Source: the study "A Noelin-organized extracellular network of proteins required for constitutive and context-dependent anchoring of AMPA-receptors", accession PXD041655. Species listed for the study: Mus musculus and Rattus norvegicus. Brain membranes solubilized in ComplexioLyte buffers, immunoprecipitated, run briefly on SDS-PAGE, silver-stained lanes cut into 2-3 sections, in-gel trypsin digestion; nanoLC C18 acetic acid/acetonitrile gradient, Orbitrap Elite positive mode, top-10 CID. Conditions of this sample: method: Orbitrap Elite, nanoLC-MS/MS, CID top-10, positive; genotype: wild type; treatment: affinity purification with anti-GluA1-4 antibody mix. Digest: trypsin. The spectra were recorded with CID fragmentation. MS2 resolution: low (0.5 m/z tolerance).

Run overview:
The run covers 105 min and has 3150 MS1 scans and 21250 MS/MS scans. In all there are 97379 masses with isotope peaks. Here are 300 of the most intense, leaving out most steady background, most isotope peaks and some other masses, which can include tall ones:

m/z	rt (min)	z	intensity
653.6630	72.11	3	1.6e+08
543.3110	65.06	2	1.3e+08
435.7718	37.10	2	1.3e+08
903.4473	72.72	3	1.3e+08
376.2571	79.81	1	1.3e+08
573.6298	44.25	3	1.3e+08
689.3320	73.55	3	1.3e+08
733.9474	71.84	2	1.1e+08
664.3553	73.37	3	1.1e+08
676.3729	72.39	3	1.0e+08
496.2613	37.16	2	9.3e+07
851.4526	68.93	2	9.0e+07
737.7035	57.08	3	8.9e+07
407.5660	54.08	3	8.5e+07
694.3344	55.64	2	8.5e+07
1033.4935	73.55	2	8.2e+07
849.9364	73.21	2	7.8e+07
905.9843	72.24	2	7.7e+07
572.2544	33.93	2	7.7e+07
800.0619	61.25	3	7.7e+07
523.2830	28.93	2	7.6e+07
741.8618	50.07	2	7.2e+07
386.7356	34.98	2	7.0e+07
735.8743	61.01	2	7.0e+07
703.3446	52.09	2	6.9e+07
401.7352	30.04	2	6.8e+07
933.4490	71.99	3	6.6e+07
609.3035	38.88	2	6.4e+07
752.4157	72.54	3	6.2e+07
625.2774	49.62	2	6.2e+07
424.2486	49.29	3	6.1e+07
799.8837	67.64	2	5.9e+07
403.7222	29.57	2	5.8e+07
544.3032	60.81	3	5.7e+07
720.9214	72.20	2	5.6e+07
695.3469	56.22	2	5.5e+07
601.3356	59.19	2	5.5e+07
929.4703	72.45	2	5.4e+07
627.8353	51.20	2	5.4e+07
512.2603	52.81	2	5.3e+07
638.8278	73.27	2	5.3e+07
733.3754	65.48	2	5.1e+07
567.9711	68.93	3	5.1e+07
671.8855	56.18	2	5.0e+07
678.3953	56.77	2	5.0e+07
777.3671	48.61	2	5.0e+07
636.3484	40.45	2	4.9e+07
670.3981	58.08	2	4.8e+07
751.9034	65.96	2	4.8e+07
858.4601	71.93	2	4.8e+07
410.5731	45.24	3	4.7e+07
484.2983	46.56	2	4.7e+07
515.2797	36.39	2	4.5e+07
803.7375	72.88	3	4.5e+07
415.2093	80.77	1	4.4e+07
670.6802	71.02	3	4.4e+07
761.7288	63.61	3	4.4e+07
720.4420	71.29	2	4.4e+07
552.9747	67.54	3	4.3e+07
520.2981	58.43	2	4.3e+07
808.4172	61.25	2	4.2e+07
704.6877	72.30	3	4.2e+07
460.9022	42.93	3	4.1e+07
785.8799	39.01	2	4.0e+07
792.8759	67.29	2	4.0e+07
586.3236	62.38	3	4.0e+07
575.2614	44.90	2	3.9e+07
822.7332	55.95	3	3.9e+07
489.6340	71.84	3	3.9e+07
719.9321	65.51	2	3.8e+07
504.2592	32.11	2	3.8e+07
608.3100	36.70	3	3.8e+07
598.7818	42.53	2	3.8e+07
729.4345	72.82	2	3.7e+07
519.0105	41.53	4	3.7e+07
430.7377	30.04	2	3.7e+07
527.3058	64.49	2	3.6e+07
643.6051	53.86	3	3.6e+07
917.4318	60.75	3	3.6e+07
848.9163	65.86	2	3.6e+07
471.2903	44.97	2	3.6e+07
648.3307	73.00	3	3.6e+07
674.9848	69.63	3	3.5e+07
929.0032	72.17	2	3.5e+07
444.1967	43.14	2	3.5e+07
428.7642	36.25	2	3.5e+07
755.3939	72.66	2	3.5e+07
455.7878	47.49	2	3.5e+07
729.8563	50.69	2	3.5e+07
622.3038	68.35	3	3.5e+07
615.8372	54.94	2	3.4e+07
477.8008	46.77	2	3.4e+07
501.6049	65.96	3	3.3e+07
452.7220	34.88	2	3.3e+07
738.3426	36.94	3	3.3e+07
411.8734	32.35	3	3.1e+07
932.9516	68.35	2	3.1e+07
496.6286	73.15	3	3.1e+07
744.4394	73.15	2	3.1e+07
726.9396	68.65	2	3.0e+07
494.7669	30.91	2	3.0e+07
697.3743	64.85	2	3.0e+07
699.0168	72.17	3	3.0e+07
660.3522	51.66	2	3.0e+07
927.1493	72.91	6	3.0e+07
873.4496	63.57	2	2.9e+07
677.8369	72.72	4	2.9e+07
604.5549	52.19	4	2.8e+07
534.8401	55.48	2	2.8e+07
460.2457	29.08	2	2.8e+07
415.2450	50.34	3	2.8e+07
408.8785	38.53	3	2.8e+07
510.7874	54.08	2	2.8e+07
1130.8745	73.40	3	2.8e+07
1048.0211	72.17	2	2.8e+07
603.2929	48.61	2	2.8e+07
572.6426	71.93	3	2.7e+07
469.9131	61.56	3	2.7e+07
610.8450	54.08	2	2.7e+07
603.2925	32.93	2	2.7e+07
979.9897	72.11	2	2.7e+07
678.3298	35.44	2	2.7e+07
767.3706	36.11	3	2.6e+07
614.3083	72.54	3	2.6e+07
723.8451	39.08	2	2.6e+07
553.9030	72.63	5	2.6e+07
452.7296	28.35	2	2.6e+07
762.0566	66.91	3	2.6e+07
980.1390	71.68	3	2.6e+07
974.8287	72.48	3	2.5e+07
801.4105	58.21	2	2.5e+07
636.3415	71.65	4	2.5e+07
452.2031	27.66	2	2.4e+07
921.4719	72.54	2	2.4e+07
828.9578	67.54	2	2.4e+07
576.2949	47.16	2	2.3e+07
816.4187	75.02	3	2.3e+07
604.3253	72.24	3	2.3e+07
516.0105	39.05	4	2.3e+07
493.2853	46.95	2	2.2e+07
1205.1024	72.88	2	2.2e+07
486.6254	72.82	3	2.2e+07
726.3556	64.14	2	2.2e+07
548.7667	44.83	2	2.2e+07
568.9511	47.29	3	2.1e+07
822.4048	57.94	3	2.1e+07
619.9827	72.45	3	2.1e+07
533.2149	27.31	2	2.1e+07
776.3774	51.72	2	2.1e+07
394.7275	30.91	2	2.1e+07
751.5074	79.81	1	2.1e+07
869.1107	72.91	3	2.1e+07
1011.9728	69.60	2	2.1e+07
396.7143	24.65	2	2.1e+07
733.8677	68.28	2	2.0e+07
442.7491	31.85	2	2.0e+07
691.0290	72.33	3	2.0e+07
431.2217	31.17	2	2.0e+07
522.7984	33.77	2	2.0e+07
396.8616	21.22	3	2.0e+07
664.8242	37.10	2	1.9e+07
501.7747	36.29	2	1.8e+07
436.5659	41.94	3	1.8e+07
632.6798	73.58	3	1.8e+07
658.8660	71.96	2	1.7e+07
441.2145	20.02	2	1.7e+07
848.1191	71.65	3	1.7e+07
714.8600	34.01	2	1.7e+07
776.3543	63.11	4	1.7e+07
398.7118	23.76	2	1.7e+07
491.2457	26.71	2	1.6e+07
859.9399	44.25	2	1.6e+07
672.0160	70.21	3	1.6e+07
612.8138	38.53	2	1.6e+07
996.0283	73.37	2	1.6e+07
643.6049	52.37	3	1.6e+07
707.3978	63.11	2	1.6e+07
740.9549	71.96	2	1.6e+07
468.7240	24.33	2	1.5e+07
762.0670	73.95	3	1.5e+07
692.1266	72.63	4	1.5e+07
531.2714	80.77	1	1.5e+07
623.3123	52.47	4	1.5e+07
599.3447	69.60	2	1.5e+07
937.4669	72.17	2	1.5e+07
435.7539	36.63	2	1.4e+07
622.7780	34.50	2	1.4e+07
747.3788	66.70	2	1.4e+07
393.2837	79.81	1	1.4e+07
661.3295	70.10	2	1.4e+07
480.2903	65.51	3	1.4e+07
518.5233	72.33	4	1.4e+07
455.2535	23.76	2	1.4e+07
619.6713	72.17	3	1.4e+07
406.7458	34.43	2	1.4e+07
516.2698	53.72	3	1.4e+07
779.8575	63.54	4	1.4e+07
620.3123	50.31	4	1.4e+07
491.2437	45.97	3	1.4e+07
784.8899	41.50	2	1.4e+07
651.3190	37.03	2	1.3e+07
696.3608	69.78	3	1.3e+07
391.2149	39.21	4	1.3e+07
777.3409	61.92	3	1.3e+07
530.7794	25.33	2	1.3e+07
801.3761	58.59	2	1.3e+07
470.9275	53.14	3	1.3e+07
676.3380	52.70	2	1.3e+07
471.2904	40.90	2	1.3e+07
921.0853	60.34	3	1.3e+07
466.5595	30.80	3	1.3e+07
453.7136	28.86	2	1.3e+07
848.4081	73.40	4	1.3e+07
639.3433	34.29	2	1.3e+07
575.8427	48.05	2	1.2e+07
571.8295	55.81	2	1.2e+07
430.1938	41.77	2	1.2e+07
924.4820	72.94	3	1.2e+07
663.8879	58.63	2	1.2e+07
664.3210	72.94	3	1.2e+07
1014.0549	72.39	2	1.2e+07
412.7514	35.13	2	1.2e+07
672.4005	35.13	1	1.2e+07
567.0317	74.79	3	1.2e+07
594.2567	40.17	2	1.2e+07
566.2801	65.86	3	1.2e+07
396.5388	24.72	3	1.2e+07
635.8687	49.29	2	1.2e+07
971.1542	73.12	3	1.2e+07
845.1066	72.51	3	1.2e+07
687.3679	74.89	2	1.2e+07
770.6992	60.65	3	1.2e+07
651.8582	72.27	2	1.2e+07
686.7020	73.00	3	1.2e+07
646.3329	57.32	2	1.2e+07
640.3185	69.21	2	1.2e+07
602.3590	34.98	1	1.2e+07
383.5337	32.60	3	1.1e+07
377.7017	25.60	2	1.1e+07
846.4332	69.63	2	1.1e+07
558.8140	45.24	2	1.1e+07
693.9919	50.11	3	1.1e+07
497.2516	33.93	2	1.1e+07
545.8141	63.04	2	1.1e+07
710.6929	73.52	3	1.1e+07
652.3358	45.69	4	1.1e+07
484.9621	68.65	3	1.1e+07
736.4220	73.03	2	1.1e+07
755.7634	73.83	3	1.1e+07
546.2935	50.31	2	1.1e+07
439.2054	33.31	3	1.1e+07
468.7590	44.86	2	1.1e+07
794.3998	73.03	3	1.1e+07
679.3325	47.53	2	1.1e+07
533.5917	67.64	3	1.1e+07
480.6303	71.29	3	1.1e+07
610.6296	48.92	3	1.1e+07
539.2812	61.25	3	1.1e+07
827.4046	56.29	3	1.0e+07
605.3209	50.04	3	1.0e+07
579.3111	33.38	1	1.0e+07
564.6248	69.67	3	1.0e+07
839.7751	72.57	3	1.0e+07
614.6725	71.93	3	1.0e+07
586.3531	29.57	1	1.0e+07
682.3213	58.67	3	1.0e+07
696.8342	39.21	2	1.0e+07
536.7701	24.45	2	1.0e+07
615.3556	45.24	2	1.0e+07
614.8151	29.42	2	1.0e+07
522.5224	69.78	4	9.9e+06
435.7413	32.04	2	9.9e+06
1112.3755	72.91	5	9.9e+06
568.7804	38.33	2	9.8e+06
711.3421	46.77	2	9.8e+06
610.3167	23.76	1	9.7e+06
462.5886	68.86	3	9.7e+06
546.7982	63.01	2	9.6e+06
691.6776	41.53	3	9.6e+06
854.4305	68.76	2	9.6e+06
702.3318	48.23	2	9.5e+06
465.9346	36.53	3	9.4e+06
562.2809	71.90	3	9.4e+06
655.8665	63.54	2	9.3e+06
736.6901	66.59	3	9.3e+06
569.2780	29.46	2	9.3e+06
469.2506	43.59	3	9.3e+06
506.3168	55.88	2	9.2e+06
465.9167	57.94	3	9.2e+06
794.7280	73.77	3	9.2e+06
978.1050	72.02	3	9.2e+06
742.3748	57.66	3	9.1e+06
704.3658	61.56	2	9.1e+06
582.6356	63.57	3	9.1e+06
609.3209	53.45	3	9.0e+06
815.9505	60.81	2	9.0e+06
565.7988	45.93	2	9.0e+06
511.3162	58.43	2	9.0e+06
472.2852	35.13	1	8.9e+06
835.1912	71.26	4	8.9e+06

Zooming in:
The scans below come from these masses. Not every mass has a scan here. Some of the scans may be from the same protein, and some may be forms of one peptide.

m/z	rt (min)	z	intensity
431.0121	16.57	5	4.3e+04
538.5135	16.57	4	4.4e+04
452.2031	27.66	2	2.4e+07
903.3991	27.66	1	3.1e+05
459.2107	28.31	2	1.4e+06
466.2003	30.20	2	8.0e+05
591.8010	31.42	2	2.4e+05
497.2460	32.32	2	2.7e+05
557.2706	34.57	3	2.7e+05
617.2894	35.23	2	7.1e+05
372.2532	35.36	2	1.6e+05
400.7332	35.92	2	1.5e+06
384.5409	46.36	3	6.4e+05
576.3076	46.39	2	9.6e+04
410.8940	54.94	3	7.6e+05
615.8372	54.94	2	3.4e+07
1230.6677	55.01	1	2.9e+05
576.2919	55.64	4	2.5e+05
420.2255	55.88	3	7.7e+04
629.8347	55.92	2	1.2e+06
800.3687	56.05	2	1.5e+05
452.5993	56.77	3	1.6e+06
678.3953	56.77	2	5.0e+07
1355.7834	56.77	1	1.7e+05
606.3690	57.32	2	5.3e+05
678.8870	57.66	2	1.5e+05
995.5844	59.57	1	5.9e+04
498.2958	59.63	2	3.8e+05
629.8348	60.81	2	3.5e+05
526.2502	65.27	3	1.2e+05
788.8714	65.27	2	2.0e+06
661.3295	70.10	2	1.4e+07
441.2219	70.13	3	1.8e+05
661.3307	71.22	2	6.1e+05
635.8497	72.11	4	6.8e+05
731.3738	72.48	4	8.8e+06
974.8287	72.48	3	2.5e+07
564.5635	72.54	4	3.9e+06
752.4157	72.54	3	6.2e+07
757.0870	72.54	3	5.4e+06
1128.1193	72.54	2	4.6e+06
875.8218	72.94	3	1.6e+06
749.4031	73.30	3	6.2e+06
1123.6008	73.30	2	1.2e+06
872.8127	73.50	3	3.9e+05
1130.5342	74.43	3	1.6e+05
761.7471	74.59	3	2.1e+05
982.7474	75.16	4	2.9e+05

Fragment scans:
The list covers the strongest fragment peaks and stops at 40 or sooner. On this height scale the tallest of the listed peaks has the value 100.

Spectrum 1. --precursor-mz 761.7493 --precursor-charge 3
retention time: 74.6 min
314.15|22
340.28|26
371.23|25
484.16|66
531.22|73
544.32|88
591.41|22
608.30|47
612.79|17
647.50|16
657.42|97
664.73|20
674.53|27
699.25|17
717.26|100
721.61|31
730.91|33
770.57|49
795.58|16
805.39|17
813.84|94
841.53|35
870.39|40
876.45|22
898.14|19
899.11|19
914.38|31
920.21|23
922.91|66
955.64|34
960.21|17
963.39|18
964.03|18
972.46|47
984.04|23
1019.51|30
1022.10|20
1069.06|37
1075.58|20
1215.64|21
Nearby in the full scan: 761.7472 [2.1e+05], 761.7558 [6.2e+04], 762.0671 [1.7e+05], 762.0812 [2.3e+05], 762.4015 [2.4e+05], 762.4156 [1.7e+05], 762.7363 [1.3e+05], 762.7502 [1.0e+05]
Assignment: [Formyl]-LVVVDC[Carbamidomethyl]ESERLNAILGQIVK
Match probability: 80%
From: Glutamate receptor 1 (Gria1, P23818), if the peptide is right
Labelled peaks:
340.28 b3
544.32 y5
608.30 b10++
612.79 y11++
657.42 y6
664.73 b11++
770.57 y7
805.39 b14-NH3++ or b14-H2O++
813.84 b14++
841.53 y8
870.39 b15++
899.11 b16++
922.91 y16++
955.64 y9
963.39 b17++ or y17-H2O++
972.46 y17++
1019.51 b18++
1022.10 y18++
1069.06 b19++
1215.64 b10

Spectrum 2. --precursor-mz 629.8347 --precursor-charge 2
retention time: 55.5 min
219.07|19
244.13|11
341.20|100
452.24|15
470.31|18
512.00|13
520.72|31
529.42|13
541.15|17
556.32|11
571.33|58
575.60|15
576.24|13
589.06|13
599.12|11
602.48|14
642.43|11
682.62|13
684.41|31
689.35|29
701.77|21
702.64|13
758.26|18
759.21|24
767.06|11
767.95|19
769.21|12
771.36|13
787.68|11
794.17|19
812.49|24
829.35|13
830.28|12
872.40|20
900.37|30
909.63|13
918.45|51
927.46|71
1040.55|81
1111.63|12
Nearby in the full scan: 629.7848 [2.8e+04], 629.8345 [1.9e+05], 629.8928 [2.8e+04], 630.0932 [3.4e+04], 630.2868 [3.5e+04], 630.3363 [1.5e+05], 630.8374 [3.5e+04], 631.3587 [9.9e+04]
Assignment: FALS[Formyl]QLTEPPK
Match probability: 90%
From: Glutamate receptor 1 (Gria1, P23818)
Labelled peaks:
219.07 b2
244.13 y2
341.20 y3
452.24 y4-H2O
470.31 y4
520.72 y9++
556.32 y10++
571.33 y5
684.41 y6
771.36 b7-H2O
812.49 y7
900.37 b8-H2O
918.45 b8
927.46 y8
1040.55 y9
1111.63 y10

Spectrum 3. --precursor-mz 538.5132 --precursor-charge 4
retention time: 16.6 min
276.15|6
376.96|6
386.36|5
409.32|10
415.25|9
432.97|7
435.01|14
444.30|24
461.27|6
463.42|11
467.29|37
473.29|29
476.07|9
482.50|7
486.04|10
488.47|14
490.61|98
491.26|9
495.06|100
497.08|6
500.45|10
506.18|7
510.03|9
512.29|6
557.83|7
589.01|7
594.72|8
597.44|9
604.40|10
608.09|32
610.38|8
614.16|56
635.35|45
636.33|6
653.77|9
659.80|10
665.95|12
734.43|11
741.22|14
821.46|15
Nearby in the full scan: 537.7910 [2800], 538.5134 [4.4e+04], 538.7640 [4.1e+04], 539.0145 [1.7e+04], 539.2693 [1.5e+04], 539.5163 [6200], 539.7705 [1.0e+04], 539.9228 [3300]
Assignment: SSHGSSKPQEAPHSVTAASASK
Match probability: 90%
From: Neurobeachin (Nbea, Q9EPN1)
Labelled peaks:
463.42 y5
597.44 b12++
614.16 y19+++
635.35 y7
636.33 y7 isotope
659.80 y20+++
665.95 b13++
734.43 y8
741.22 y15++
821.46 y9

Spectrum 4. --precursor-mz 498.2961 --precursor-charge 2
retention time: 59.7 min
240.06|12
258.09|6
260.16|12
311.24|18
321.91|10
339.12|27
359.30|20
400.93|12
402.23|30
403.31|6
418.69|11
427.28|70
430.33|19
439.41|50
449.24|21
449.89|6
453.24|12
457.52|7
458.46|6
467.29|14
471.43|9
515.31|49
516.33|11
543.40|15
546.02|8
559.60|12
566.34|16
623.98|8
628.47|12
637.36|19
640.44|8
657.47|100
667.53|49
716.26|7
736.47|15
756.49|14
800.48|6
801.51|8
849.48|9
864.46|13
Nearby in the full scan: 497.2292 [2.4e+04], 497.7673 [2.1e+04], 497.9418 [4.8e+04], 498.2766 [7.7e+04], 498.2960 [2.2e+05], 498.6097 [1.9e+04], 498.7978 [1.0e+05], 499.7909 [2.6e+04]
Assignment: [Formyl]-NPVNLAVLK
Match probability: 90%
From: a variant or close relative of Glutamate receptor 1 (Gria1, P23818)
Labelled peaks:
240.06 b2
260.16 y2
311.24 a3
339.12 b3
359.30 y3
427.28 y8++
430.33 y4
453.24 b4
543.40 y5
566.34 b5
637.36 b6
640.44 y6-NH3
657.47 y6
736.47 b7
756.49 y7
849.48 b8

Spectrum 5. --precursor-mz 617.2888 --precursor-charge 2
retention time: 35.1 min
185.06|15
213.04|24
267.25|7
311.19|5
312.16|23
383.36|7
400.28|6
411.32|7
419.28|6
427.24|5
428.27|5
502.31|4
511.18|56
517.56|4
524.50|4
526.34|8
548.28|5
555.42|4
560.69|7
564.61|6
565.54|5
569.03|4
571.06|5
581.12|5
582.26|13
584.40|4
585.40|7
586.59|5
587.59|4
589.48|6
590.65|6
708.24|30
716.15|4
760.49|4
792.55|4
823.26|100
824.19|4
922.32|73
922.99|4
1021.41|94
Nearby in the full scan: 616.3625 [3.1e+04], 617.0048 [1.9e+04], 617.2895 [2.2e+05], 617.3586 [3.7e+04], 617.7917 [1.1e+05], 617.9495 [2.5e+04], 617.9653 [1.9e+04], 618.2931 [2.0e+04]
Assignment: LVVVDC[Carbamidomethyl]ES[Formyl]ER
Match probability: 85%
From: Glutamate receptor 1 (Gria1, P23818)
Labelled peaks:
185.06 a2
213.04 b2
312.16 b3
383.36 a4
411.32 b4
419.28 y3
511.18 y8++
526.34 b5
548.28 y4
560.69 y9++
708.24 y5
823.26 y6
824.19 y6 isotope
922.32 y7
1021.41 y8

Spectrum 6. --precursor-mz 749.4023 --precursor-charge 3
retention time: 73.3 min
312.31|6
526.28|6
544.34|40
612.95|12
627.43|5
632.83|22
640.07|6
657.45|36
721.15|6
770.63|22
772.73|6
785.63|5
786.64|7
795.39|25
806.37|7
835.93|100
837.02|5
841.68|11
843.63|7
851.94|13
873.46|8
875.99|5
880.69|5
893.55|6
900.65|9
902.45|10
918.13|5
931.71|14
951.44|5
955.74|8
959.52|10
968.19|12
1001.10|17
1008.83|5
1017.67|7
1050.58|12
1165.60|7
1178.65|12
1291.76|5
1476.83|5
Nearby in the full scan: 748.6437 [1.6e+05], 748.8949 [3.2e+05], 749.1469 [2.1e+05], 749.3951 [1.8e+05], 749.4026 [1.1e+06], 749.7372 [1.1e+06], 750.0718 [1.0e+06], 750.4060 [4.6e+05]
Assignment: LVVVDC[Trioxidation]ESERLNAILGQIVK
Match probability: 80%
From: Glutamate receptor 1 (Gria1, P23818), if the peptide is right
Labelled peaks:
312.31 b3
544.34 y5
612.95 y11++ or y16+++
657.45 y6
721.15 y13++
770.63 y7
785.63 y14++
786.64 b14-H2O++
795.39 b14++
806.37 b7
841.68 y8
851.94 b15++
880.69 b16++
893.55 b8
955.74 y9
968.19 y17++
1001.10 b18++
1008.83 y18-H2O++
1017.67 y18++
1050.58 b19++
1178.65 b10
1291.76 b11
1476.83 b13

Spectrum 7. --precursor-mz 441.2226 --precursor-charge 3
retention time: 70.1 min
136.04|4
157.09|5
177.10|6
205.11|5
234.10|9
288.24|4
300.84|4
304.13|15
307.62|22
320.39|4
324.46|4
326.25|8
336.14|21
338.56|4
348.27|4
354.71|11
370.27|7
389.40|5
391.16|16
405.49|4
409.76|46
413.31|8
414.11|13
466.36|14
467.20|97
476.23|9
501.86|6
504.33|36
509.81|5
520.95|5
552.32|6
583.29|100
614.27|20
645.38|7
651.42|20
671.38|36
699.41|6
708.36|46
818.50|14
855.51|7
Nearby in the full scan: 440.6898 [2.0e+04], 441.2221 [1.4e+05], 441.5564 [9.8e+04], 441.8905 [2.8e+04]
Assignment: GVYAIFGFYER
Match probability: 99%
From: Glutamate receptor 1 (Gria1, P23818)
Labelled peaks:
136.04 imm Y
234.10 y3++
304.13 y2
307.62 y4++
326.25 b6++
336.14 y5++
354.71 b7++
391.16 b4
409.76 y6++
466.36 y7++
467.20 y3
501.86 y8++
504.33 b5
509.81 b9++
583.29 y9++
614.27 y4
651.42 b6
671.38 y5
708.36 b7
818.50 y6
855.51 b8

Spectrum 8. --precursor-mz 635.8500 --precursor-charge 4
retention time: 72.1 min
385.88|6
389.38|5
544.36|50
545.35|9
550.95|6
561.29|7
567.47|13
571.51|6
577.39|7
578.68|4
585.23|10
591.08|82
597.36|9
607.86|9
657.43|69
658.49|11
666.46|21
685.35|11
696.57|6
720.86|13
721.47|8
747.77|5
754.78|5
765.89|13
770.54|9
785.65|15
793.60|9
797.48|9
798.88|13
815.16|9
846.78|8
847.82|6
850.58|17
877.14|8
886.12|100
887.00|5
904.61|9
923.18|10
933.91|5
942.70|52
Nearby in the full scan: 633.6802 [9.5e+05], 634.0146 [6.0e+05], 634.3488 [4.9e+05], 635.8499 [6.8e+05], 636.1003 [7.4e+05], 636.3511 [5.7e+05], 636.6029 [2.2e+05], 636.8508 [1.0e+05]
Assignment: ERLVVVDC[Carbamidomethyl]ESERLNAILGQIVK
Match probability: 99%
From: Glutamate receptor 1 (Gria1, P23818)
Labelled peaks:
385.88 y7++
544.36 y5
545.35 y5 isotope
550.95 b9++
567.47 b14+++
577.39 y15+++
591.08 b15+++
597.36 b5
657.43 y6
658.49 y6 isotope
666.46 b17+++
696.57 b6
720.86 y13++
765.89 b20+++
770.54 y7
785.65 y14++
793.60 b13++ or b7-H2O
850.58 b14++
877.14 b15-H2O++
886.12 b15++
923.18 y16++
942.70 b16++

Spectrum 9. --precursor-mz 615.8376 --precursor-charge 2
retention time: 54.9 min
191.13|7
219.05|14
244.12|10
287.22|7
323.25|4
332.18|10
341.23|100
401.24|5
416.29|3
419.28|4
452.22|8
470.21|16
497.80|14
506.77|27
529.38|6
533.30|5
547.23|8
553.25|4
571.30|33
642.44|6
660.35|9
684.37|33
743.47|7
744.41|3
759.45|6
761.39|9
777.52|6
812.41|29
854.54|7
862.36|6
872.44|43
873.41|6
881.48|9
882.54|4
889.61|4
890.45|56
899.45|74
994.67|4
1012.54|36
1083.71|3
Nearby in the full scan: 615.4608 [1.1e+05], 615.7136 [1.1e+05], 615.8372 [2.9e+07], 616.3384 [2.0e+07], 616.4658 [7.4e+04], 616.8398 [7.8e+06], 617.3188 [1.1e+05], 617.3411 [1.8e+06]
Compared with scan 2, the neutral mass is about 27.99 Da lighter. The peaks in common include scan 2's b2, y2, y3, y4, y5, y6 and y7. Moved by the same mass, divided by the ion's charge: that scan's b8 to 890.45, y8 to 899.45, y9 to 1012.54, y9++ to 506.77, y10 to 1083.71.
Assignment: FALSQLTEPPK
Match probability: 99%
From: Glutamate receptor 1 (Gria1, P23818)
Labelled peaks:
191.13 a2
219.05 b2
244.12 y2
323.25 y3-H2O
332.18 b3
341.23 y3
401.24 b4-H2O
419.28 b4
452.22 y4-H2O
470.21 y4
497.80 y9-H2O++
506.77 y9++
529.38 b5-H2O
533.30 y10-H2O++
547.23 b5
553.25 y5-H2O
571.30 y5
642.44 b6-H2O
660.35 b6
684.37 y6
743.47 b7-H2O
761.39 b7
812.41 y7
862.36 a8
872.44 b8-H2O
881.48 y8-H2O
882.54 y8-H2O isotope
890.45 b8
899.45 y8
994.67 y9-H2O
1012.54 y9
1083.71 y10

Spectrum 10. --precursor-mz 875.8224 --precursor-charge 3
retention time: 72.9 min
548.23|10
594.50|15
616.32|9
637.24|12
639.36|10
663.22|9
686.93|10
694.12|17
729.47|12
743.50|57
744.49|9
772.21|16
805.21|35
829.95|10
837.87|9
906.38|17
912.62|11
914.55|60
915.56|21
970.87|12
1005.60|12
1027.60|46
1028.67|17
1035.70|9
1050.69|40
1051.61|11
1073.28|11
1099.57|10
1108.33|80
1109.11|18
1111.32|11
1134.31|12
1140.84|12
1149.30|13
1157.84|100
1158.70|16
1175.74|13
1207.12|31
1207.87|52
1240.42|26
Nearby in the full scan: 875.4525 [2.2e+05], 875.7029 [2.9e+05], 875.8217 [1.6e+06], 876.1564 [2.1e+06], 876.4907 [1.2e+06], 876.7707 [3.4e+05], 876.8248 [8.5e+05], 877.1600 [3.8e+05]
Assignment: LVVVDC[Carbamidomethyl]ESERLNAILGQIVKLEK
Match probability: 99%
From: Glutamate receptor 1 (Gria1, P23818)
Labelled peaks:
594.50 b10++
616.32 y5
729.47 y6
743.50 b13++
772.21 y20+++
805.21 y21+++
906.38 y16++
914.55 y8
915.56 y8 isotope
970.87 y17++
1005.60 b18++
1027.60 y9
1028.67 y9 isotope
1050.69 y18++
1108.33 y19++
1140.84 y10
1157.84 y20++
1175.74 b21++
1207.12 y21++
1240.42 b22++

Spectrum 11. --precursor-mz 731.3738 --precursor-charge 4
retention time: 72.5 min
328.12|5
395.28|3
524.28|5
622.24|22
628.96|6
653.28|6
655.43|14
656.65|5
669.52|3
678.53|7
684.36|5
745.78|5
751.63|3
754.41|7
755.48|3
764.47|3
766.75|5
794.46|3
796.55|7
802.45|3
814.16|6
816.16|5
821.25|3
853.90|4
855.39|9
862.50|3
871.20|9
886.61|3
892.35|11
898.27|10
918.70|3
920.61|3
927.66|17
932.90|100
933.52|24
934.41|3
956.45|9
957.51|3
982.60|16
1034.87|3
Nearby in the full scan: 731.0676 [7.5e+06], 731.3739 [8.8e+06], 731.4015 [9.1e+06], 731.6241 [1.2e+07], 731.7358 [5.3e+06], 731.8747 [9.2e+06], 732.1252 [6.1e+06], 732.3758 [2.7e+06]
Assignment: VLDTAAEKNWQVTAVNILTTTEEGYR
Match probability: 99%
From: Glutamate receptor 1 (Gria1, P23818)
Labelled peaks:
328.12 b3
395.28 y3
524.28 y4
628.96 b11++
653.28 y5
678.53 b12++
754.41 y6
764.47 b14++
814.16 b15++
855.39 y7
871.20 b16++
898.27 y16++
927.66 b17++
956.45 y8
957.51 y8 isotope

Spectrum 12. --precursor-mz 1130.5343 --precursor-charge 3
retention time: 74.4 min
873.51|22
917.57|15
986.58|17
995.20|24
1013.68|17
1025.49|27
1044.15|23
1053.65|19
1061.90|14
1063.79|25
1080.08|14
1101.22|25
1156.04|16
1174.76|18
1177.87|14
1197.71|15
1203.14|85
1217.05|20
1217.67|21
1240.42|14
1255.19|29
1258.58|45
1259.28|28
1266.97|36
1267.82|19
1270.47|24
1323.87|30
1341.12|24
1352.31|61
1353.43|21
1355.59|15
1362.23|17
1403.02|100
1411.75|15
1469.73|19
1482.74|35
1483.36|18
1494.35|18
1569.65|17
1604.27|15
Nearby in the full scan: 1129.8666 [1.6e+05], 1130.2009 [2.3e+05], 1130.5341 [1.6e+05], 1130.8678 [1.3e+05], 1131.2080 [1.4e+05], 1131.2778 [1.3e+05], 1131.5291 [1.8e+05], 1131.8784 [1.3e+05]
Assignment: LSDQ[Ammonia-loss]C[Carbamidomethyl]TGLQGFLVFHSFGGGTGSGFTSLLMER
Match probability: 20%
Could also be: LSDQC[Carbamidomethyl]TGLQ[Ammonia-loss]GFLVFHSFGGGTGSGFTSLLMER [15%]
From: Tubulin alpha-4A chain (Tuba4a, P68368), if the peptide is right
Labelled peaks (top candidate):
986.58 b9
1025.49 b10-H2O
1044.15 y20++
1053.65 y9
1197.71 y11
1266.97 y24++
1355.59 y13
1469.73 y15

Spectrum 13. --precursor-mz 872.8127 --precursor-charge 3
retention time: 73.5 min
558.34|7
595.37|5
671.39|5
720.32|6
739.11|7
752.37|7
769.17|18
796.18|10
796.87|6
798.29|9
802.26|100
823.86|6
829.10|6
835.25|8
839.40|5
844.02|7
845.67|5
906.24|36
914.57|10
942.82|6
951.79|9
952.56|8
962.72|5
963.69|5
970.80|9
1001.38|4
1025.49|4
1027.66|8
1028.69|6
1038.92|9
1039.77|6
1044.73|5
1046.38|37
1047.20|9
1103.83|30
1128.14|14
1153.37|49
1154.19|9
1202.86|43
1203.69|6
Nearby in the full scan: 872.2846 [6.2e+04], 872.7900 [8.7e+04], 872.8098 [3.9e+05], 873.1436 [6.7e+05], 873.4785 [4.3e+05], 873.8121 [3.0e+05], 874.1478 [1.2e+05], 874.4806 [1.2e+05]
Compared with scan 10, the neutral mass is about 9.03 Da lighter. Recurring here: scan 10's y8, y9, y16++ and y17++. Shifted by that mass, divided by the ion's charge: scan 10's b13++ to 739.11, y18++ to 1046.38, y19++ to 1103.83, y20++ to 1153.37, y20+++ to 769.17.
Assignment: LVVVDC[Trioxidation]ESERLNAILGQIVKLEK
Match probability: 85%
From: Glutamate receptor 1 (Gria1, P23818)
Labelled peaks:
739.11 b13++
769.17 y20+++
798.29 y14++
802.26 y21+++
835.25 y22+++
906.24 y16++
914.57 y8
970.80 y17++
1027.66 y9
1028.69 y9 isotope
1046.38 y18++
1103.83 y19++
1153.37 y20++
1202.86 y21++

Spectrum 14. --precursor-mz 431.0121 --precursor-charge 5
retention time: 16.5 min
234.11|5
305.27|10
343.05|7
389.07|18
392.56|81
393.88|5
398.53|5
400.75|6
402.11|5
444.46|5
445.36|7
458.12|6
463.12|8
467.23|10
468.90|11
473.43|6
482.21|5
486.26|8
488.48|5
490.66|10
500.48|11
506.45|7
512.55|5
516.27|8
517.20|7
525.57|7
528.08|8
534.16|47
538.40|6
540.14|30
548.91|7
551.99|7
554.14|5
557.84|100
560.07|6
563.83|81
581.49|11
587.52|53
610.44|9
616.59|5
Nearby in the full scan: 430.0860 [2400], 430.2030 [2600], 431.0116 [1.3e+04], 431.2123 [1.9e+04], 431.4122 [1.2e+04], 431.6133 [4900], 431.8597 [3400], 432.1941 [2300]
Assignment: SSHGSSKPQEAPHSVTAASASK
Match probability: 99%
From: Neurobeachin (Nbea, Q9EPN1)
Labelled peaks:
234.11 y2
305.27 y3
463.12 y5
516.27 y6-H2O
528.08 y11++
534.16 y6
548.91 b11++
563.83 y12++ or b17+++
587.52 b18+++

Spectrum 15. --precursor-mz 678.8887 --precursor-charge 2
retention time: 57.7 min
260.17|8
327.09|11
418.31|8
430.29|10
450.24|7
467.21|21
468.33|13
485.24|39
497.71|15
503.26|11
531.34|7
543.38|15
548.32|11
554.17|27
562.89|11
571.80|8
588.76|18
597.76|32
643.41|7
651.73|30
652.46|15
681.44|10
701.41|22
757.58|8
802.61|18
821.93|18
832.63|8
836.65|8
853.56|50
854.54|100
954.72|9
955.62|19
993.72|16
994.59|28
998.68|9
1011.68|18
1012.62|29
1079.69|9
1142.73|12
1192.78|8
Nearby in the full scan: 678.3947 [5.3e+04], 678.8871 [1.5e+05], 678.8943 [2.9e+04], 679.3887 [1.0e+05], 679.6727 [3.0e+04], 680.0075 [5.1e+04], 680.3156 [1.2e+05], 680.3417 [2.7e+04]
Assignment: GSSLGTPVN[Deamidated]LAVLK
Match probability: 98%
From: Isoform Flip of Glutamate receptor 2 (Gria2, P19491-2, Rattus norvegicus)
Labelled peaks:
260.17 y2
327.09 b4-H2O
430.29 y4
485.24 b6-H2O
503.26 b6
543.38 y5
681.44 b8-H2O
757.58 y7
854.54 y8
955.62 y9
994.59 y10-H2O
1012.62 y10
1192.78 b13-H2O

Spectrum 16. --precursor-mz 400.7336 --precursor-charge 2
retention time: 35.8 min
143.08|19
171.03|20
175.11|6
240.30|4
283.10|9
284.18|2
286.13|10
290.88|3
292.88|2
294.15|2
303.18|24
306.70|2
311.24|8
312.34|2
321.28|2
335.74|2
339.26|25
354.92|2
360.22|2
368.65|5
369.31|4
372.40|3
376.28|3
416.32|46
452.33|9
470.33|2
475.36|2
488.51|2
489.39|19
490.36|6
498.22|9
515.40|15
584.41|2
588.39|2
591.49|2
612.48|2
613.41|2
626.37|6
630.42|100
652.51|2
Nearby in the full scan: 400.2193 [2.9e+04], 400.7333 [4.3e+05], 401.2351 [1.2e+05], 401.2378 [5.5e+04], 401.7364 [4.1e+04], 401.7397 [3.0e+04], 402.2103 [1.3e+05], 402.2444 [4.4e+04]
Assignment: GLS[Formyl]VLQR
Match probability: 90%
From: Glutamate receptor 1 (Gria1, P23818) (or a close relative)
Labelled peaks:
143.08 a2
171.03 b2
175.11 y1
286.13 b3
303.18 y2
372.40 y6++
416.32 y3
470.33 a5
498.22 b5
515.40 y4
612.48 y5-H2O
626.37 b6
630.42 y5

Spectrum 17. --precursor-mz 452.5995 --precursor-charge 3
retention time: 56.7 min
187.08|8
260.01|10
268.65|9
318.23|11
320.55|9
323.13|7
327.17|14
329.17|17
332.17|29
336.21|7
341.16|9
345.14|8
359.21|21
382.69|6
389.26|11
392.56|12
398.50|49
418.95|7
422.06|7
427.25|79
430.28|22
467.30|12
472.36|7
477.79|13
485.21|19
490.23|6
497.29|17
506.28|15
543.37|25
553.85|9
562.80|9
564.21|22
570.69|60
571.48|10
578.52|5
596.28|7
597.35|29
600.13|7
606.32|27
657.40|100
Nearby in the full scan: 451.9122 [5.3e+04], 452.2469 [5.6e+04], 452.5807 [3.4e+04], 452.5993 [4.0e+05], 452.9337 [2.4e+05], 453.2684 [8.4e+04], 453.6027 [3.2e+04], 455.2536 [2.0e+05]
Assignment: GSSLGTPVNLAVLK
Match probability: 99%
From: Isoform Flip of Glutamate receptor 2 (Gria2, P19491-2, Rattus norvegicus)
Labelled peaks:
327.17 b4-H2O
329.17 y6++
341.16 b8-H2O++ or y3-H2O
345.14 b4
359.21 y3
398.50 b9-H2O++
427.25 y8++
430.28 y4
477.79 y9++
485.21 b6-H2O
490.23 b11-H2O++
506.28 y10++
543.37 y5
562.80 y11++
596.28 b13-H2O++
600.13 b7
606.32 y12++
657.40 y6

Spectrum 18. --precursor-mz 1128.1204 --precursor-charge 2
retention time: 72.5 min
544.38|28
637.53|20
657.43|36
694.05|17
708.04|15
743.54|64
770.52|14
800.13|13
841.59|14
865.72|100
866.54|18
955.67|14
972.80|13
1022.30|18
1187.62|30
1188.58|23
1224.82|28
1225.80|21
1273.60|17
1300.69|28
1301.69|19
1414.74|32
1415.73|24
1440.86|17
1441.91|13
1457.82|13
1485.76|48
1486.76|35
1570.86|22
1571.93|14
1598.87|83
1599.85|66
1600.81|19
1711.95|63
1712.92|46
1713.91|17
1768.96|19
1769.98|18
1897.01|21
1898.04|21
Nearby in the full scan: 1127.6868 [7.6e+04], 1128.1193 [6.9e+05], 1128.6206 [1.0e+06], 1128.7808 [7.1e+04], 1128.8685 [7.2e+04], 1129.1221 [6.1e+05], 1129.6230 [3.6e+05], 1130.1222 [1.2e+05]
Compared with scan 8, the neutral mass is about 285.14 Da lighter. The peaks in common include that scan's y5, y6 and y7. Shifted by that mass, divided by the ion's charge: scan 8's b14++ to 708.04 (b12++ here), b15++ to 743.54 (b13++ here), b16++ to 800.13 (b14++ here).
Assignment: LVVVDC[Carbamidomethyl]ESERLNAILGQIVK
Match probability: 99%
From: Glutamate receptor 1 (Gria1, P23818)
Labelled peaks:
544.38 y5
657.43 y6
708.04 b12++
743.54 b13++
770.52 y7
800.13 b14++
841.59 y8
865.72 y15++
955.67 y9
972.80 y17++
1022.30 y18++
1187.62 b10
1188.58 b10 isotope
1224.82 y11
1225.80 y11 isotope
1300.69 b11
1301.69 b11 isotope
1414.74 b12
1415.73 b12 isotope
1440.86 y13
1441.91 y13 isotope
1457.82 a13
1485.76 b13
1486.76 b13 isotope
1570.86 a14
1598.87 b14
1599.85 b14 isotope
1711.95 b15
1712.92 b15 isotope
1768.96 b16
1769.98 b16 isotope
1897.01 b17
1898.04 b17 isotope

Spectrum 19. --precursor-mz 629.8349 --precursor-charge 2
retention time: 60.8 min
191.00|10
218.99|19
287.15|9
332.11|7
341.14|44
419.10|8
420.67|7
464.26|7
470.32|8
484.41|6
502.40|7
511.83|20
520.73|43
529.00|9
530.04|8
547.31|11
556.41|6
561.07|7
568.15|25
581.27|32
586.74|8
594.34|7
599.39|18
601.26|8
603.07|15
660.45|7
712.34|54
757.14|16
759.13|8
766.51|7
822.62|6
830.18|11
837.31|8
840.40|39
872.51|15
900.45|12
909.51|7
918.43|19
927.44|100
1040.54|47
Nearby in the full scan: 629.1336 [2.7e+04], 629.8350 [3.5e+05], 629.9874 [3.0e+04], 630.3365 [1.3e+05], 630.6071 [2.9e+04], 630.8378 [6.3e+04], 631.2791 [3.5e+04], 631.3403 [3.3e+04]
Same precursor as scan 2, but 5 min later. A modification may sit on another residue here, which would move the fragments between the two sites. Recurring here: that scan's b2, b8, y3, y4, y8, y9, y9++ and y10++.
Assignment: FALSQLT[Formyl]EPPK
Match probability: 90%
From: Glutamate receptor 1 (Gria1, P23818)
Labelled peaks:
191.00 a2
218.99 b2
332.11 b3
341.14 y3
419.10 b4
420.67 y7++
464.26 y8++
470.32 y4
511.83 y9-H2O++
520.73 y9++
547.31 b5
556.41 y10++
599.39 y5
660.45 b6
712.34 y6
840.40 y7
900.45 b8-H2O
909.51 y8-H2O
918.43 b8
927.44 y8
1040.54 y9

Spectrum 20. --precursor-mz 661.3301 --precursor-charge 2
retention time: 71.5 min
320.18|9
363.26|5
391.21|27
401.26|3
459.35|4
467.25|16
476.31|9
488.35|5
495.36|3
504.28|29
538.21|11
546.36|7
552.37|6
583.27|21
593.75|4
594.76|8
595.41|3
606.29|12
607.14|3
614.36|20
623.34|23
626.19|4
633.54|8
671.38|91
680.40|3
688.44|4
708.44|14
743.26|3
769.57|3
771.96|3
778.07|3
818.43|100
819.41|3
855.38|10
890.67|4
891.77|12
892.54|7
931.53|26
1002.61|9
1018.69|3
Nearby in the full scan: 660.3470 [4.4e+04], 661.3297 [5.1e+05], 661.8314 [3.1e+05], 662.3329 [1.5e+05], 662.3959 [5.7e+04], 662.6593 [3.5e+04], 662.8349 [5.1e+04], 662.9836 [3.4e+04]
Same neutral mass as scan 7, at another charge. The peaks in common include scan 7's b5, b7, b8, y3, y4, y5, y6 and y9++.
Assignment: GVYAIFGFYER
Match probability: 99%
From: Glutamate receptor 1 (Gria1, P23818)
Labelled peaks:
320.18 b3
363.26 a4
391.21 b4
467.25 y3
476.31 a5
504.28 b5
583.27 y9++
614.36 y4
671.38 y5
680.40 a7
708.44 b7
818.43 y6
819.41 y6 isotope
855.38 b8
931.53 y7
1002.61 y8

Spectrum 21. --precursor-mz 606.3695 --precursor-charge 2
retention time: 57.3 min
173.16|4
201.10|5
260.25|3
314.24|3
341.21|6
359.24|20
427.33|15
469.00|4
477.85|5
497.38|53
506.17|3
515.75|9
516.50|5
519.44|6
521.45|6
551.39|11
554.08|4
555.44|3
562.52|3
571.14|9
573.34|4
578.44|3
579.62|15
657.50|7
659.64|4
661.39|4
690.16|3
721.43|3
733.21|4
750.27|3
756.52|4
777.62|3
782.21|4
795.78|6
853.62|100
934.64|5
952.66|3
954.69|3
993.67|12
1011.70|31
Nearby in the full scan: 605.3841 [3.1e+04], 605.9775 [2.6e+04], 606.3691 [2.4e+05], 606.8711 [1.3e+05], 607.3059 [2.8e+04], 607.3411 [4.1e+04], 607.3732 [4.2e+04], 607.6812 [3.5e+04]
Compared with scan 17, this peptide measures about 144.05 Da lighter. Shared peaks include that scan's y6, y8++ and y9++. Shifted by that mass: scan 17's b4 to 201.10 (b2 here).
Assignment: SLGTPVNLAVLK
Match probability: 99%
From: Isoform Flip of Glutamate receptor 2 (Gria2, P19491-2, Rattus norvegicus)
Labelled peaks:
173.16 a2
201.10 b2
260.25 y2
341.21 b4-H2O
359.24 b4 or y3
427.33 y8++
477.85 y9++
497.38 y10-H2O++
555.44 b6
657.50 y6
756.52 y7
853.62 y8
934.64 b10-H2O
952.66 b10
954.69 y9
993.67 y10-H2O
1011.70 y10

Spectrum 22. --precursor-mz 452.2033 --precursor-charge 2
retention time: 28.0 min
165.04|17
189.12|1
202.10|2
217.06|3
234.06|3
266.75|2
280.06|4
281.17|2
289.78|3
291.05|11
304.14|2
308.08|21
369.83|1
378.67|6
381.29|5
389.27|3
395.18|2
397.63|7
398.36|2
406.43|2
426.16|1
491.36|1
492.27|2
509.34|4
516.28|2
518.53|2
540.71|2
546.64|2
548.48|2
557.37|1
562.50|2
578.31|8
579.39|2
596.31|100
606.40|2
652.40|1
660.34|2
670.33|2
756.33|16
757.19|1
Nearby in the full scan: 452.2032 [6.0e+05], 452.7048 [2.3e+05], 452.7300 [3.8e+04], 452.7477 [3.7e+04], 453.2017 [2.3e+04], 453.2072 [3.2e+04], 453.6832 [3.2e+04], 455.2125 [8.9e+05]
Assignment: FC[Carbamidomethyl]SQFSK
Match probability: 99%
From: Glutamate receptor 1 (Gria1, P23818)
Labelled peaks:
217.06 y2-NH3
234.06 y2
280.06 a2
291.05 b2-NH3
308.08 b2
378.67 y6++
381.29 y3
509.34 y4
578.31 y5-H2O
579.39 y5-H2O isotope
596.31 y5
670.33 b5
756.33 y6

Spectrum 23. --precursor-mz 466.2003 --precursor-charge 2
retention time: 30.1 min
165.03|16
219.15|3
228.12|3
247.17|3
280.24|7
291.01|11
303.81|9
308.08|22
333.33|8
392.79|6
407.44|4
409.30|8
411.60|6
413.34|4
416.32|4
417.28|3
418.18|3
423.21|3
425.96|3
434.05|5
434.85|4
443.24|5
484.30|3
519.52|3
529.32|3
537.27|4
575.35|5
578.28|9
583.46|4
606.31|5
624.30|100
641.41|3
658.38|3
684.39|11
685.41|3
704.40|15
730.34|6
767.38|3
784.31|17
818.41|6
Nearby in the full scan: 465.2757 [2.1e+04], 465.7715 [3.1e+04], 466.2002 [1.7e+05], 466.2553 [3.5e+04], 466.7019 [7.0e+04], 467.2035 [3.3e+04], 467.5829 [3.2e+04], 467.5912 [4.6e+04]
Relative to scan 22, this peptide measures about 27.99 Da heavier. The peaks in common include that scan's b2. Shifted by that mass, divided by the ion's charge: scan 22's y3 to 409.30, y4 to 537.27, y5 to 624.30, y6 to 784.31, y6++ to 392.79.
Assignment: FC[Carbamidomethyl]SQFS[Formyl]K
Match probability: 85%
From: Glutamate receptor 1 (Gria1, P23818)
Labelled peaks:
280.24 a2
303.81 y5-H2O++
308.08 b2
392.79 y6++
409.30 y3
537.27 y4
606.31 y5-H2O
624.30 y5
784.31 y6

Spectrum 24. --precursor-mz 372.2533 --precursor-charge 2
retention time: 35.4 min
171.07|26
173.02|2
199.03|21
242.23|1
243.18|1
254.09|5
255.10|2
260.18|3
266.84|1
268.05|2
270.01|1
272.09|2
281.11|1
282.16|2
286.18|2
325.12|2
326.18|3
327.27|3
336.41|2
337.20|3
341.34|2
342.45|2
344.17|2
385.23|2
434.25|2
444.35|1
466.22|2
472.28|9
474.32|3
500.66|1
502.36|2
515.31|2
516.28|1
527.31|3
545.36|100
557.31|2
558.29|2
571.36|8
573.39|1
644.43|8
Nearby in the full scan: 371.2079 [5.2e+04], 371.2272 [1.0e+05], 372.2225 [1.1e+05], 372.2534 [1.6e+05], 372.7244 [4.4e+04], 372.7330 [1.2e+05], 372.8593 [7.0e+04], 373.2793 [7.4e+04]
Assignment: VVATLLK
Match probability: 65%
From: Neurobeachin (Nbea, Q9EPN1), if the peptide is right
Labelled peaks:
171.07 a2
199.03 b2
260.18 y2
466.22 b5-H2O
474.32 y4
527.31 y5-H2O
545.36 y5
644.43 y6

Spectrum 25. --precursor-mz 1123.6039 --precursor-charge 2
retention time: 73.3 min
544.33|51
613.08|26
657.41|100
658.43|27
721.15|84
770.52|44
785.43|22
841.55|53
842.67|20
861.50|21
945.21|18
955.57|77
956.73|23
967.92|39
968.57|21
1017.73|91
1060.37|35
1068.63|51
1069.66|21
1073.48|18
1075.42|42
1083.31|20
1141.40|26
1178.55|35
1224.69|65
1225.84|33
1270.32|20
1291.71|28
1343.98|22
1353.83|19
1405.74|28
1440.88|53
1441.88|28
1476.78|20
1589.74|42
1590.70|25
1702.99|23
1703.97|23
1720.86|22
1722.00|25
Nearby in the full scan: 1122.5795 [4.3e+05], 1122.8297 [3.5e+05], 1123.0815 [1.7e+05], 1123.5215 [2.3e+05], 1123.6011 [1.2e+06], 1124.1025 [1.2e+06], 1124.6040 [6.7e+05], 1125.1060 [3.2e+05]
Compared with scan 18, this peptide measures about 9.03 Da lighter. The peaks in common include scan 18's y5, y6, y7, y8, y9, y11 and y13. Moved by the same mass: that scan's b10 to 1178.55, b11 to 1291.71, b12 to 1405.74, b13 to 1476.78, b14 to 1589.74.
Assignment: LVVVDC[Trioxidation]ESERLNAILGQIVK
Match probability: 90%
From: Glutamate receptor 1 (Gria1, P23818)
Labelled peaks:
544.33 y5
613.08 y11++
657.41 y6
658.43 y6 isotope
721.15 y13++
770.52 y7
785.43 y14++
841.55 y8
842.67 y8 isotope
955.57 y9
956.73 y9 isotope
967.92 y17++
1017.73 y18++
1068.63 y10
1069.66 y10 isotope
1178.55 b10
1224.69 y11
1225.84 y11 isotope
1291.71 b11
1353.83 y12
1405.74 b12
1440.88 y13
1441.88 y13 isotope
1476.78 b13
1589.74 b14
1590.70 b14 isotope
1702.99 b15
1703.97 b15 isotope
1720.86 y15
1722.00 y15 isotope

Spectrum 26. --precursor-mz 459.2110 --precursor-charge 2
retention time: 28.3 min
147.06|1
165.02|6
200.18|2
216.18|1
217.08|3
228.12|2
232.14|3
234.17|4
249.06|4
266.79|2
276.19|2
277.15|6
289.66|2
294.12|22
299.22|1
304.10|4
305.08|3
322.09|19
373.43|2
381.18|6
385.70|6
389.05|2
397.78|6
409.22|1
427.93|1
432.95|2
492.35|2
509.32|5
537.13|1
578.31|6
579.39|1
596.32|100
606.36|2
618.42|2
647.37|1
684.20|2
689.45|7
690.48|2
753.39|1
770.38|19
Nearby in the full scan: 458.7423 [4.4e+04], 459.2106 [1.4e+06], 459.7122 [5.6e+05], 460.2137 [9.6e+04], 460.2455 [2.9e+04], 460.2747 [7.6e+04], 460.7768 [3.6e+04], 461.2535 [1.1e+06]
Against scan 22, the neutral mass is about 14.02 Da heavier. Recurring here: that scan's y2, y4 and y5. Shifted by that mass, divided by the ion's charge: that scan's b2 to 322.09, b5 to 684.20, y6 to 770.38, y6++ to 385.70.
Assignment: FC[Propionamide]SQFSK
Match probability: 90%
From: Glutamate receptor 1 (Gria1, P23818)
Labelled peaks:
217.08 y2-NH3
234.17 y2
294.12 a2
304.10 b2-H2O
322.09 b2
385.70 y6++
509.32 y4
578.31 y5-H2O
596.32 y5
684.20 b5
770.38 y6

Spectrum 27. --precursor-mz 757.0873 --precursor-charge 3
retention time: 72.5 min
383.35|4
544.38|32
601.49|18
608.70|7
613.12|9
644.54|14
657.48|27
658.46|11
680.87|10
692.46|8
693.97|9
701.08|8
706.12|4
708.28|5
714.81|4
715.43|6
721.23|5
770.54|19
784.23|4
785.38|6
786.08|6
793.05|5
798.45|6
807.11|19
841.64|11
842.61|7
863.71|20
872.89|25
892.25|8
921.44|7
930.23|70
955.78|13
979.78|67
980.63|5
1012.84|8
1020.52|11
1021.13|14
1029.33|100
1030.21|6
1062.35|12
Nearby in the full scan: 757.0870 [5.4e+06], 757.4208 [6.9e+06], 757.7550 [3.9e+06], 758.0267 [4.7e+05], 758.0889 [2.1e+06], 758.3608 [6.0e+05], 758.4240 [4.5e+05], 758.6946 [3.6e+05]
Relative to scan 18, this peptide measures about 14.01 Da heavier. Shared peaks include that scan's y5, y6, y7, y8 and y9. Moved by the same mass, divided by the ion's charge: scan 18's b12++ to 714.81, b14++ to 807.11, y15++ to 872.89, y17++ to 979.78, y18++ to 1029.33.
Assignment: LVVVDC[Propionamide]ESERLNAILGQIVK
Match probability: 90%
From: Glutamate receptor 1 (Gria1, P23818)
Labelled peaks:
383.35 a4
544.38 y5
601.49 b10++
613.12 y11++
657.48 y6
658.46 y6 isotope
714.81 b12++
721.23 y13++
770.54 y7
785.38 y14++
807.11 b14++
841.64 y8
842.61 y8 isotope
863.71 b15++ or y15-H2O++
872.89 y15++
892.25 b16++
930.23 y16++
955.78 y9
979.78 y17++
1012.84 b18++
1029.33 y18++
1062.35 b19++

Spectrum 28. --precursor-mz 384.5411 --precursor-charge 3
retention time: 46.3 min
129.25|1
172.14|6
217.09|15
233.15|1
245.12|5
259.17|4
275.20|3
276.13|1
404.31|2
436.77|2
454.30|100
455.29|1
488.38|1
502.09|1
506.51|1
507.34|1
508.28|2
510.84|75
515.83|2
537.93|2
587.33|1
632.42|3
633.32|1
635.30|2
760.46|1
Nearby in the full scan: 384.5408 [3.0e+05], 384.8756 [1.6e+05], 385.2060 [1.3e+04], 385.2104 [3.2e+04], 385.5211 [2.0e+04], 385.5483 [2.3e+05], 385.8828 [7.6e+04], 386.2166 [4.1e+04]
Assignment: MLFQDLEKK
Match probability: 99%
From: Glutamate receptor 1 (Gria1, P23818)
Labelled peaks:
217.09 a2
245.12 b2
259.17 y4++
275.20 y2
454.30 y7++
510.84 y8++
632.42 y5
633.32 y5 isotope
635.30 b5
760.46 y6

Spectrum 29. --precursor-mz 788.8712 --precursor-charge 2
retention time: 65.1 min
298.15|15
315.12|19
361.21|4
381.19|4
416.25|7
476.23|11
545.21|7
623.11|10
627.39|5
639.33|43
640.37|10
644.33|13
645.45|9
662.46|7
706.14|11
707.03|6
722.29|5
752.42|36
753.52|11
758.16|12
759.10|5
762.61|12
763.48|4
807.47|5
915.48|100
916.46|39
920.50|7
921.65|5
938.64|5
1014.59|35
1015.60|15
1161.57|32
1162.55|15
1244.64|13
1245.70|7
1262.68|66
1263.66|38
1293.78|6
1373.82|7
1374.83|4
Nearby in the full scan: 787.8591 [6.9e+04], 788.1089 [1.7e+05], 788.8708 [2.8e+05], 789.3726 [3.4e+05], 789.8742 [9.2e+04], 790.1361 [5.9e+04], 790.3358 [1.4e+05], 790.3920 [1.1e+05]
Assignment: WQTFVYIYDADR
Match probability: 99%
From: Glutamate receptor 1 (Gria1, P23818)
Labelled peaks:
298.15 b2-NH3
315.12 b2
361.21 y3
416.25 b3
476.23 y4
545.21 b4-H2O
623.11 y10-H2O++
639.33 y5
640.37 y5 isotope
644.33 b5-H2O
662.46 b5
752.42 y6
753.52 y6 isotope
807.47 b6-H2O
915.48 y7
916.46 y7 isotope
920.50 b7-H2O
938.64 b7
1014.59 y8
1015.60 y8 isotope
1161.57 y9
1162.55 y9 isotope
1244.64 y10-H2O
1262.68 y10
1263.66 y10 isotope
1373.82 y11-NH3
1374.83 y11-NH3 isotope

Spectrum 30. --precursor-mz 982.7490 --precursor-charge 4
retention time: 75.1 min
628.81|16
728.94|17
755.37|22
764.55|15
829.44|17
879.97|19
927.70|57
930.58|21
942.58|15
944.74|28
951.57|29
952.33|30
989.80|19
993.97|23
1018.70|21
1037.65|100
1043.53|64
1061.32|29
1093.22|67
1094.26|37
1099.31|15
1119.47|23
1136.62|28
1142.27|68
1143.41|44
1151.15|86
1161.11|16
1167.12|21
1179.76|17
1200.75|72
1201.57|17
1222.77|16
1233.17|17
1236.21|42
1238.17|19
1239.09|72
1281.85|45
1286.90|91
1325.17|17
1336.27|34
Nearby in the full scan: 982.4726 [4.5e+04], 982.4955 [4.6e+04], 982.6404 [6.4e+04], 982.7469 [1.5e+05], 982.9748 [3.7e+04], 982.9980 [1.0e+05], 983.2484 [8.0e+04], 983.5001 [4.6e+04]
Assignment: VLDTAAEKNWQVTAVNILTTTEEGYRMLFQDLEK via the M+1 peak
Match probability: 99%
From: Glutamate receptor 1 (Gria1, P23818)
Labelled peaks:
628.81 b11++
728.94 b13++
764.55 b14++
829.44 y13++
879.97 y14++
927.70 b17++
930.58 y15++
942.58 b9
1037.65 y17++
1099.31 b29+++
1142.27 b30+++ or y19-H2O++
1151.15 y19++
1167.12 y30+++
1179.76 y9
1236.21 y21++
1239.09 y32+++
1286.90 y22++
1336.27 y23++

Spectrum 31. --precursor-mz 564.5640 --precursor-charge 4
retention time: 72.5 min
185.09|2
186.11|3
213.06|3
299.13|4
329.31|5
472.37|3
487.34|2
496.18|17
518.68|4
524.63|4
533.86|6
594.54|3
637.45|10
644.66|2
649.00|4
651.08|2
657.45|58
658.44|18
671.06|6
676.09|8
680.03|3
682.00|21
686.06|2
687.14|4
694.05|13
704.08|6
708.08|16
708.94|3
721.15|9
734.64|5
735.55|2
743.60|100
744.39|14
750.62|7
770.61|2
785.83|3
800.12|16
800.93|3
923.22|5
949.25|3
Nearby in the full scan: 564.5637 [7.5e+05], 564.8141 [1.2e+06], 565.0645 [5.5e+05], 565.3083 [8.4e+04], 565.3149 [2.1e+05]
The same neutral mass as scan 18, in a different charge state and at about the same time. The peaks in common include that scan's b12++, b13++, b14++, y6 and y7.
Assignment: LVVVDC[Carbamidomethyl]ESERLNAILGQIVK
Match probability: 99%
From: Glutamate receptor 1 (Gria1, P23818)
Labelled peaks:
185.09 a2
213.06 b2
329.31 y6++
487.34 y4
594.54 b10++
651.08 b11++
657.45 y6
658.44 y6 isotope
682.00 y18+++
708.08 b12++
721.15 y13++
743.60 b13++
770.61 y7
800.12 b14++
923.22 y16++
949.25 b17++

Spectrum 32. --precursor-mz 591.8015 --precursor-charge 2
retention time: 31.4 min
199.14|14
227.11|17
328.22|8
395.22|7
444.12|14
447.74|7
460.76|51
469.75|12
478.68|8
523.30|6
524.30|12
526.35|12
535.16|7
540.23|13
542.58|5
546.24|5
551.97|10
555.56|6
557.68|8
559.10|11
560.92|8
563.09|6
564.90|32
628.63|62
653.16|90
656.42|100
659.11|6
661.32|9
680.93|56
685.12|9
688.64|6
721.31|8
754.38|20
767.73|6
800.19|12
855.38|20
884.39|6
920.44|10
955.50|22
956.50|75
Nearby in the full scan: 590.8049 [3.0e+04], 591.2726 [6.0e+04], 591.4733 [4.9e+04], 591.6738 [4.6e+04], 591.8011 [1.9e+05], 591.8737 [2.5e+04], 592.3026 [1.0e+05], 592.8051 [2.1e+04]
Relative to scan 11, this peptide measures about 1739.88 Da lighter. Recurring here: scan 11's y3, y4, y5, y6, y7 and y8.
Assignment: ILTTTEEGYR
Match probability: 99%
From: Glutamate receptor 1 (Gria1, P23818)
Labelled peaks:
199.14 a2
227.11 b2
328.22 b3
395.22 y3
469.75 y8-H2O++
478.68 y8++
524.30 y4
526.35 y9-H2O++
653.16 y5
754.38 y6
855.38 y7
956.50 y8

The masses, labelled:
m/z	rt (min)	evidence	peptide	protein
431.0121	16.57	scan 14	SSHGSSKPQEAPHSVTAASASK	Nbea
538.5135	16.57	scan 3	SSHGSSKPQEAPHSVTAASASK	Nbea
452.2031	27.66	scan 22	FC[Carbamidomethyl]SQFSK	Gria1
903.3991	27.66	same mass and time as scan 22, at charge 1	FC[Carbamidomethyl]SQFSK	Gria1
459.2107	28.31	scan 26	FC[Propionamide]SQFSK	Gria1
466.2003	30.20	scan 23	FC[Carbamidomethyl]SQFS[Formyl]K	Gria1
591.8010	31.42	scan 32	ILTTTEEGYR	Gria1
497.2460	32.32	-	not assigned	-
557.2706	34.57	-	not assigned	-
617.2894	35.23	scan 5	LVVVDC[Carbamidomethyl]ES[Formyl]ER	Gria1
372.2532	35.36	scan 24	VVATLLK (uncertain)	Nbea, if the peptide is right
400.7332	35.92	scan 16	GLS[Formyl]VLQR	Gria1 (or a close relative)
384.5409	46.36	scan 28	MLFQDLEKK	Gria1
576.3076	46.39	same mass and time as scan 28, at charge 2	MLFQDLEKK	Gria1
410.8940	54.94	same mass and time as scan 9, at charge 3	FALSQLTEPPK	Gria1
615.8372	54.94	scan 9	FALSQLTEPPK	Gria1
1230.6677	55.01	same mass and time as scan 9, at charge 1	FALSQLTEPPK	Gria1
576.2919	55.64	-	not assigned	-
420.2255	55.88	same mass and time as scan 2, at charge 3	FALS[Formyl]QLTEPPK	Gria1
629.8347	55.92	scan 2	FALS[Formyl]QLTEPPK	Gria1
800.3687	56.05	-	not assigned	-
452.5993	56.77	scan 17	GSSLGTPVNLAVLK	Gria2
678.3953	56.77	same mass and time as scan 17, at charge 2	GSSLGTPVNLAVLK	Gria2
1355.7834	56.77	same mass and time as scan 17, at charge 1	GSSLGTPVNLAVLK	Gria2
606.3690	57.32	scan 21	SLGTPVNLAVLK	Gria2
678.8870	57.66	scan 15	GSSLGTPVN[Deamidated]LAVLK	Gria2
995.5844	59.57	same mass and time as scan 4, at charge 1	[Formyl]-NPVNLAVLK	a variant or close relative of Gria1
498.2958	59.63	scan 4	[Formyl]-NPVNLAVLK	a variant or close relative of Gria1
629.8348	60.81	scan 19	FALSQLT[Formyl]EPPK	Gria1
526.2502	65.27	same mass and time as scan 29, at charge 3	WQTFVYIYDADR	Gria1
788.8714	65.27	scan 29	WQTFVYIYDADR	Gria1
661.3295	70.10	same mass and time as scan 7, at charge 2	GVYAIFGFYER	Gria1
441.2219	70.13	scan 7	GVYAIFGFYER	Gria1
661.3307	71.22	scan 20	GVYAIFGFYER	Gria1
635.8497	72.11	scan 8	ERLVVVDC[Carbamidomethyl]ESERLNAILGQIVK	Gria1
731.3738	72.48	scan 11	VLDTAAEKNWQVTAVNILTTTEEGYR	Gria1
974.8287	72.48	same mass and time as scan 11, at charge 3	VLDTAAEKNWQVTAVNILTTTEEGYR	Gria1
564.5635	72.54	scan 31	LVVVDC[Carbamidomethyl]ESERLNAILGQIVK	Gria1
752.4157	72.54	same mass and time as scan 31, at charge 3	LVVVDC[Carbamidomethyl]ESERLNAILGQIVK	Gria1
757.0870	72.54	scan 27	LVVVDC[Propionamide]ESERLNAILGQIVK	Gria1
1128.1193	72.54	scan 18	LVVVDC[Carbamidomethyl]ESERLNAILGQIVK	Gria1
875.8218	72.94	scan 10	LVVVDC[Carbamidomethyl]ESERLNAILGQIVKLEK	Gria1
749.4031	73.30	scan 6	LVVVDC[Trioxidation]ESERLNAILGQIVK (uncertain)	Gria1, if the peptide is right
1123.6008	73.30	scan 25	LVVVDC[Trioxidation]ESERLNAILGQIVK	Gria1
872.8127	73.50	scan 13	LVVVDC[Trioxidation]ESERLNAILGQIVKLEK	Gria1
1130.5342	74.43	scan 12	LSDQ[Ammonia-loss]C[Carbamidomethyl]TGLQGFLVFHSFGGGTGSGFTSLLMER (only a guess)	Tuba4a, if the peptide is right
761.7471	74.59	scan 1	[Formyl]-LVVVDC[Carbamidomethyl]ESERLNAILGQIVK (uncertain)	Gria1, if the peptide is right
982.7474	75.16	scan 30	VLDTAAEKNWQVTAVNILTTTEEGYRMLFQDLEK via the M+1 peak	Gria1

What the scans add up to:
- Scans 2, 4, 5, 7, 8, 9, 10, 11, 13, 16, 18, 19, 20, 22, 23, 25, 26, 27, 28, 29, 30, 31 and 32: 14 peptides of Glutamate receptor 1 (Gria1, P23818) or of its close relatives. Scans 1 and 6 may belong here too.
- Scans 15, 17 and 21: 2 peptides of Isoform Flip of Glutamate receptor 2 (Gria2, P19491-2, Rattus norvegicus). These scans cover residues 760-773 of its 883 residues.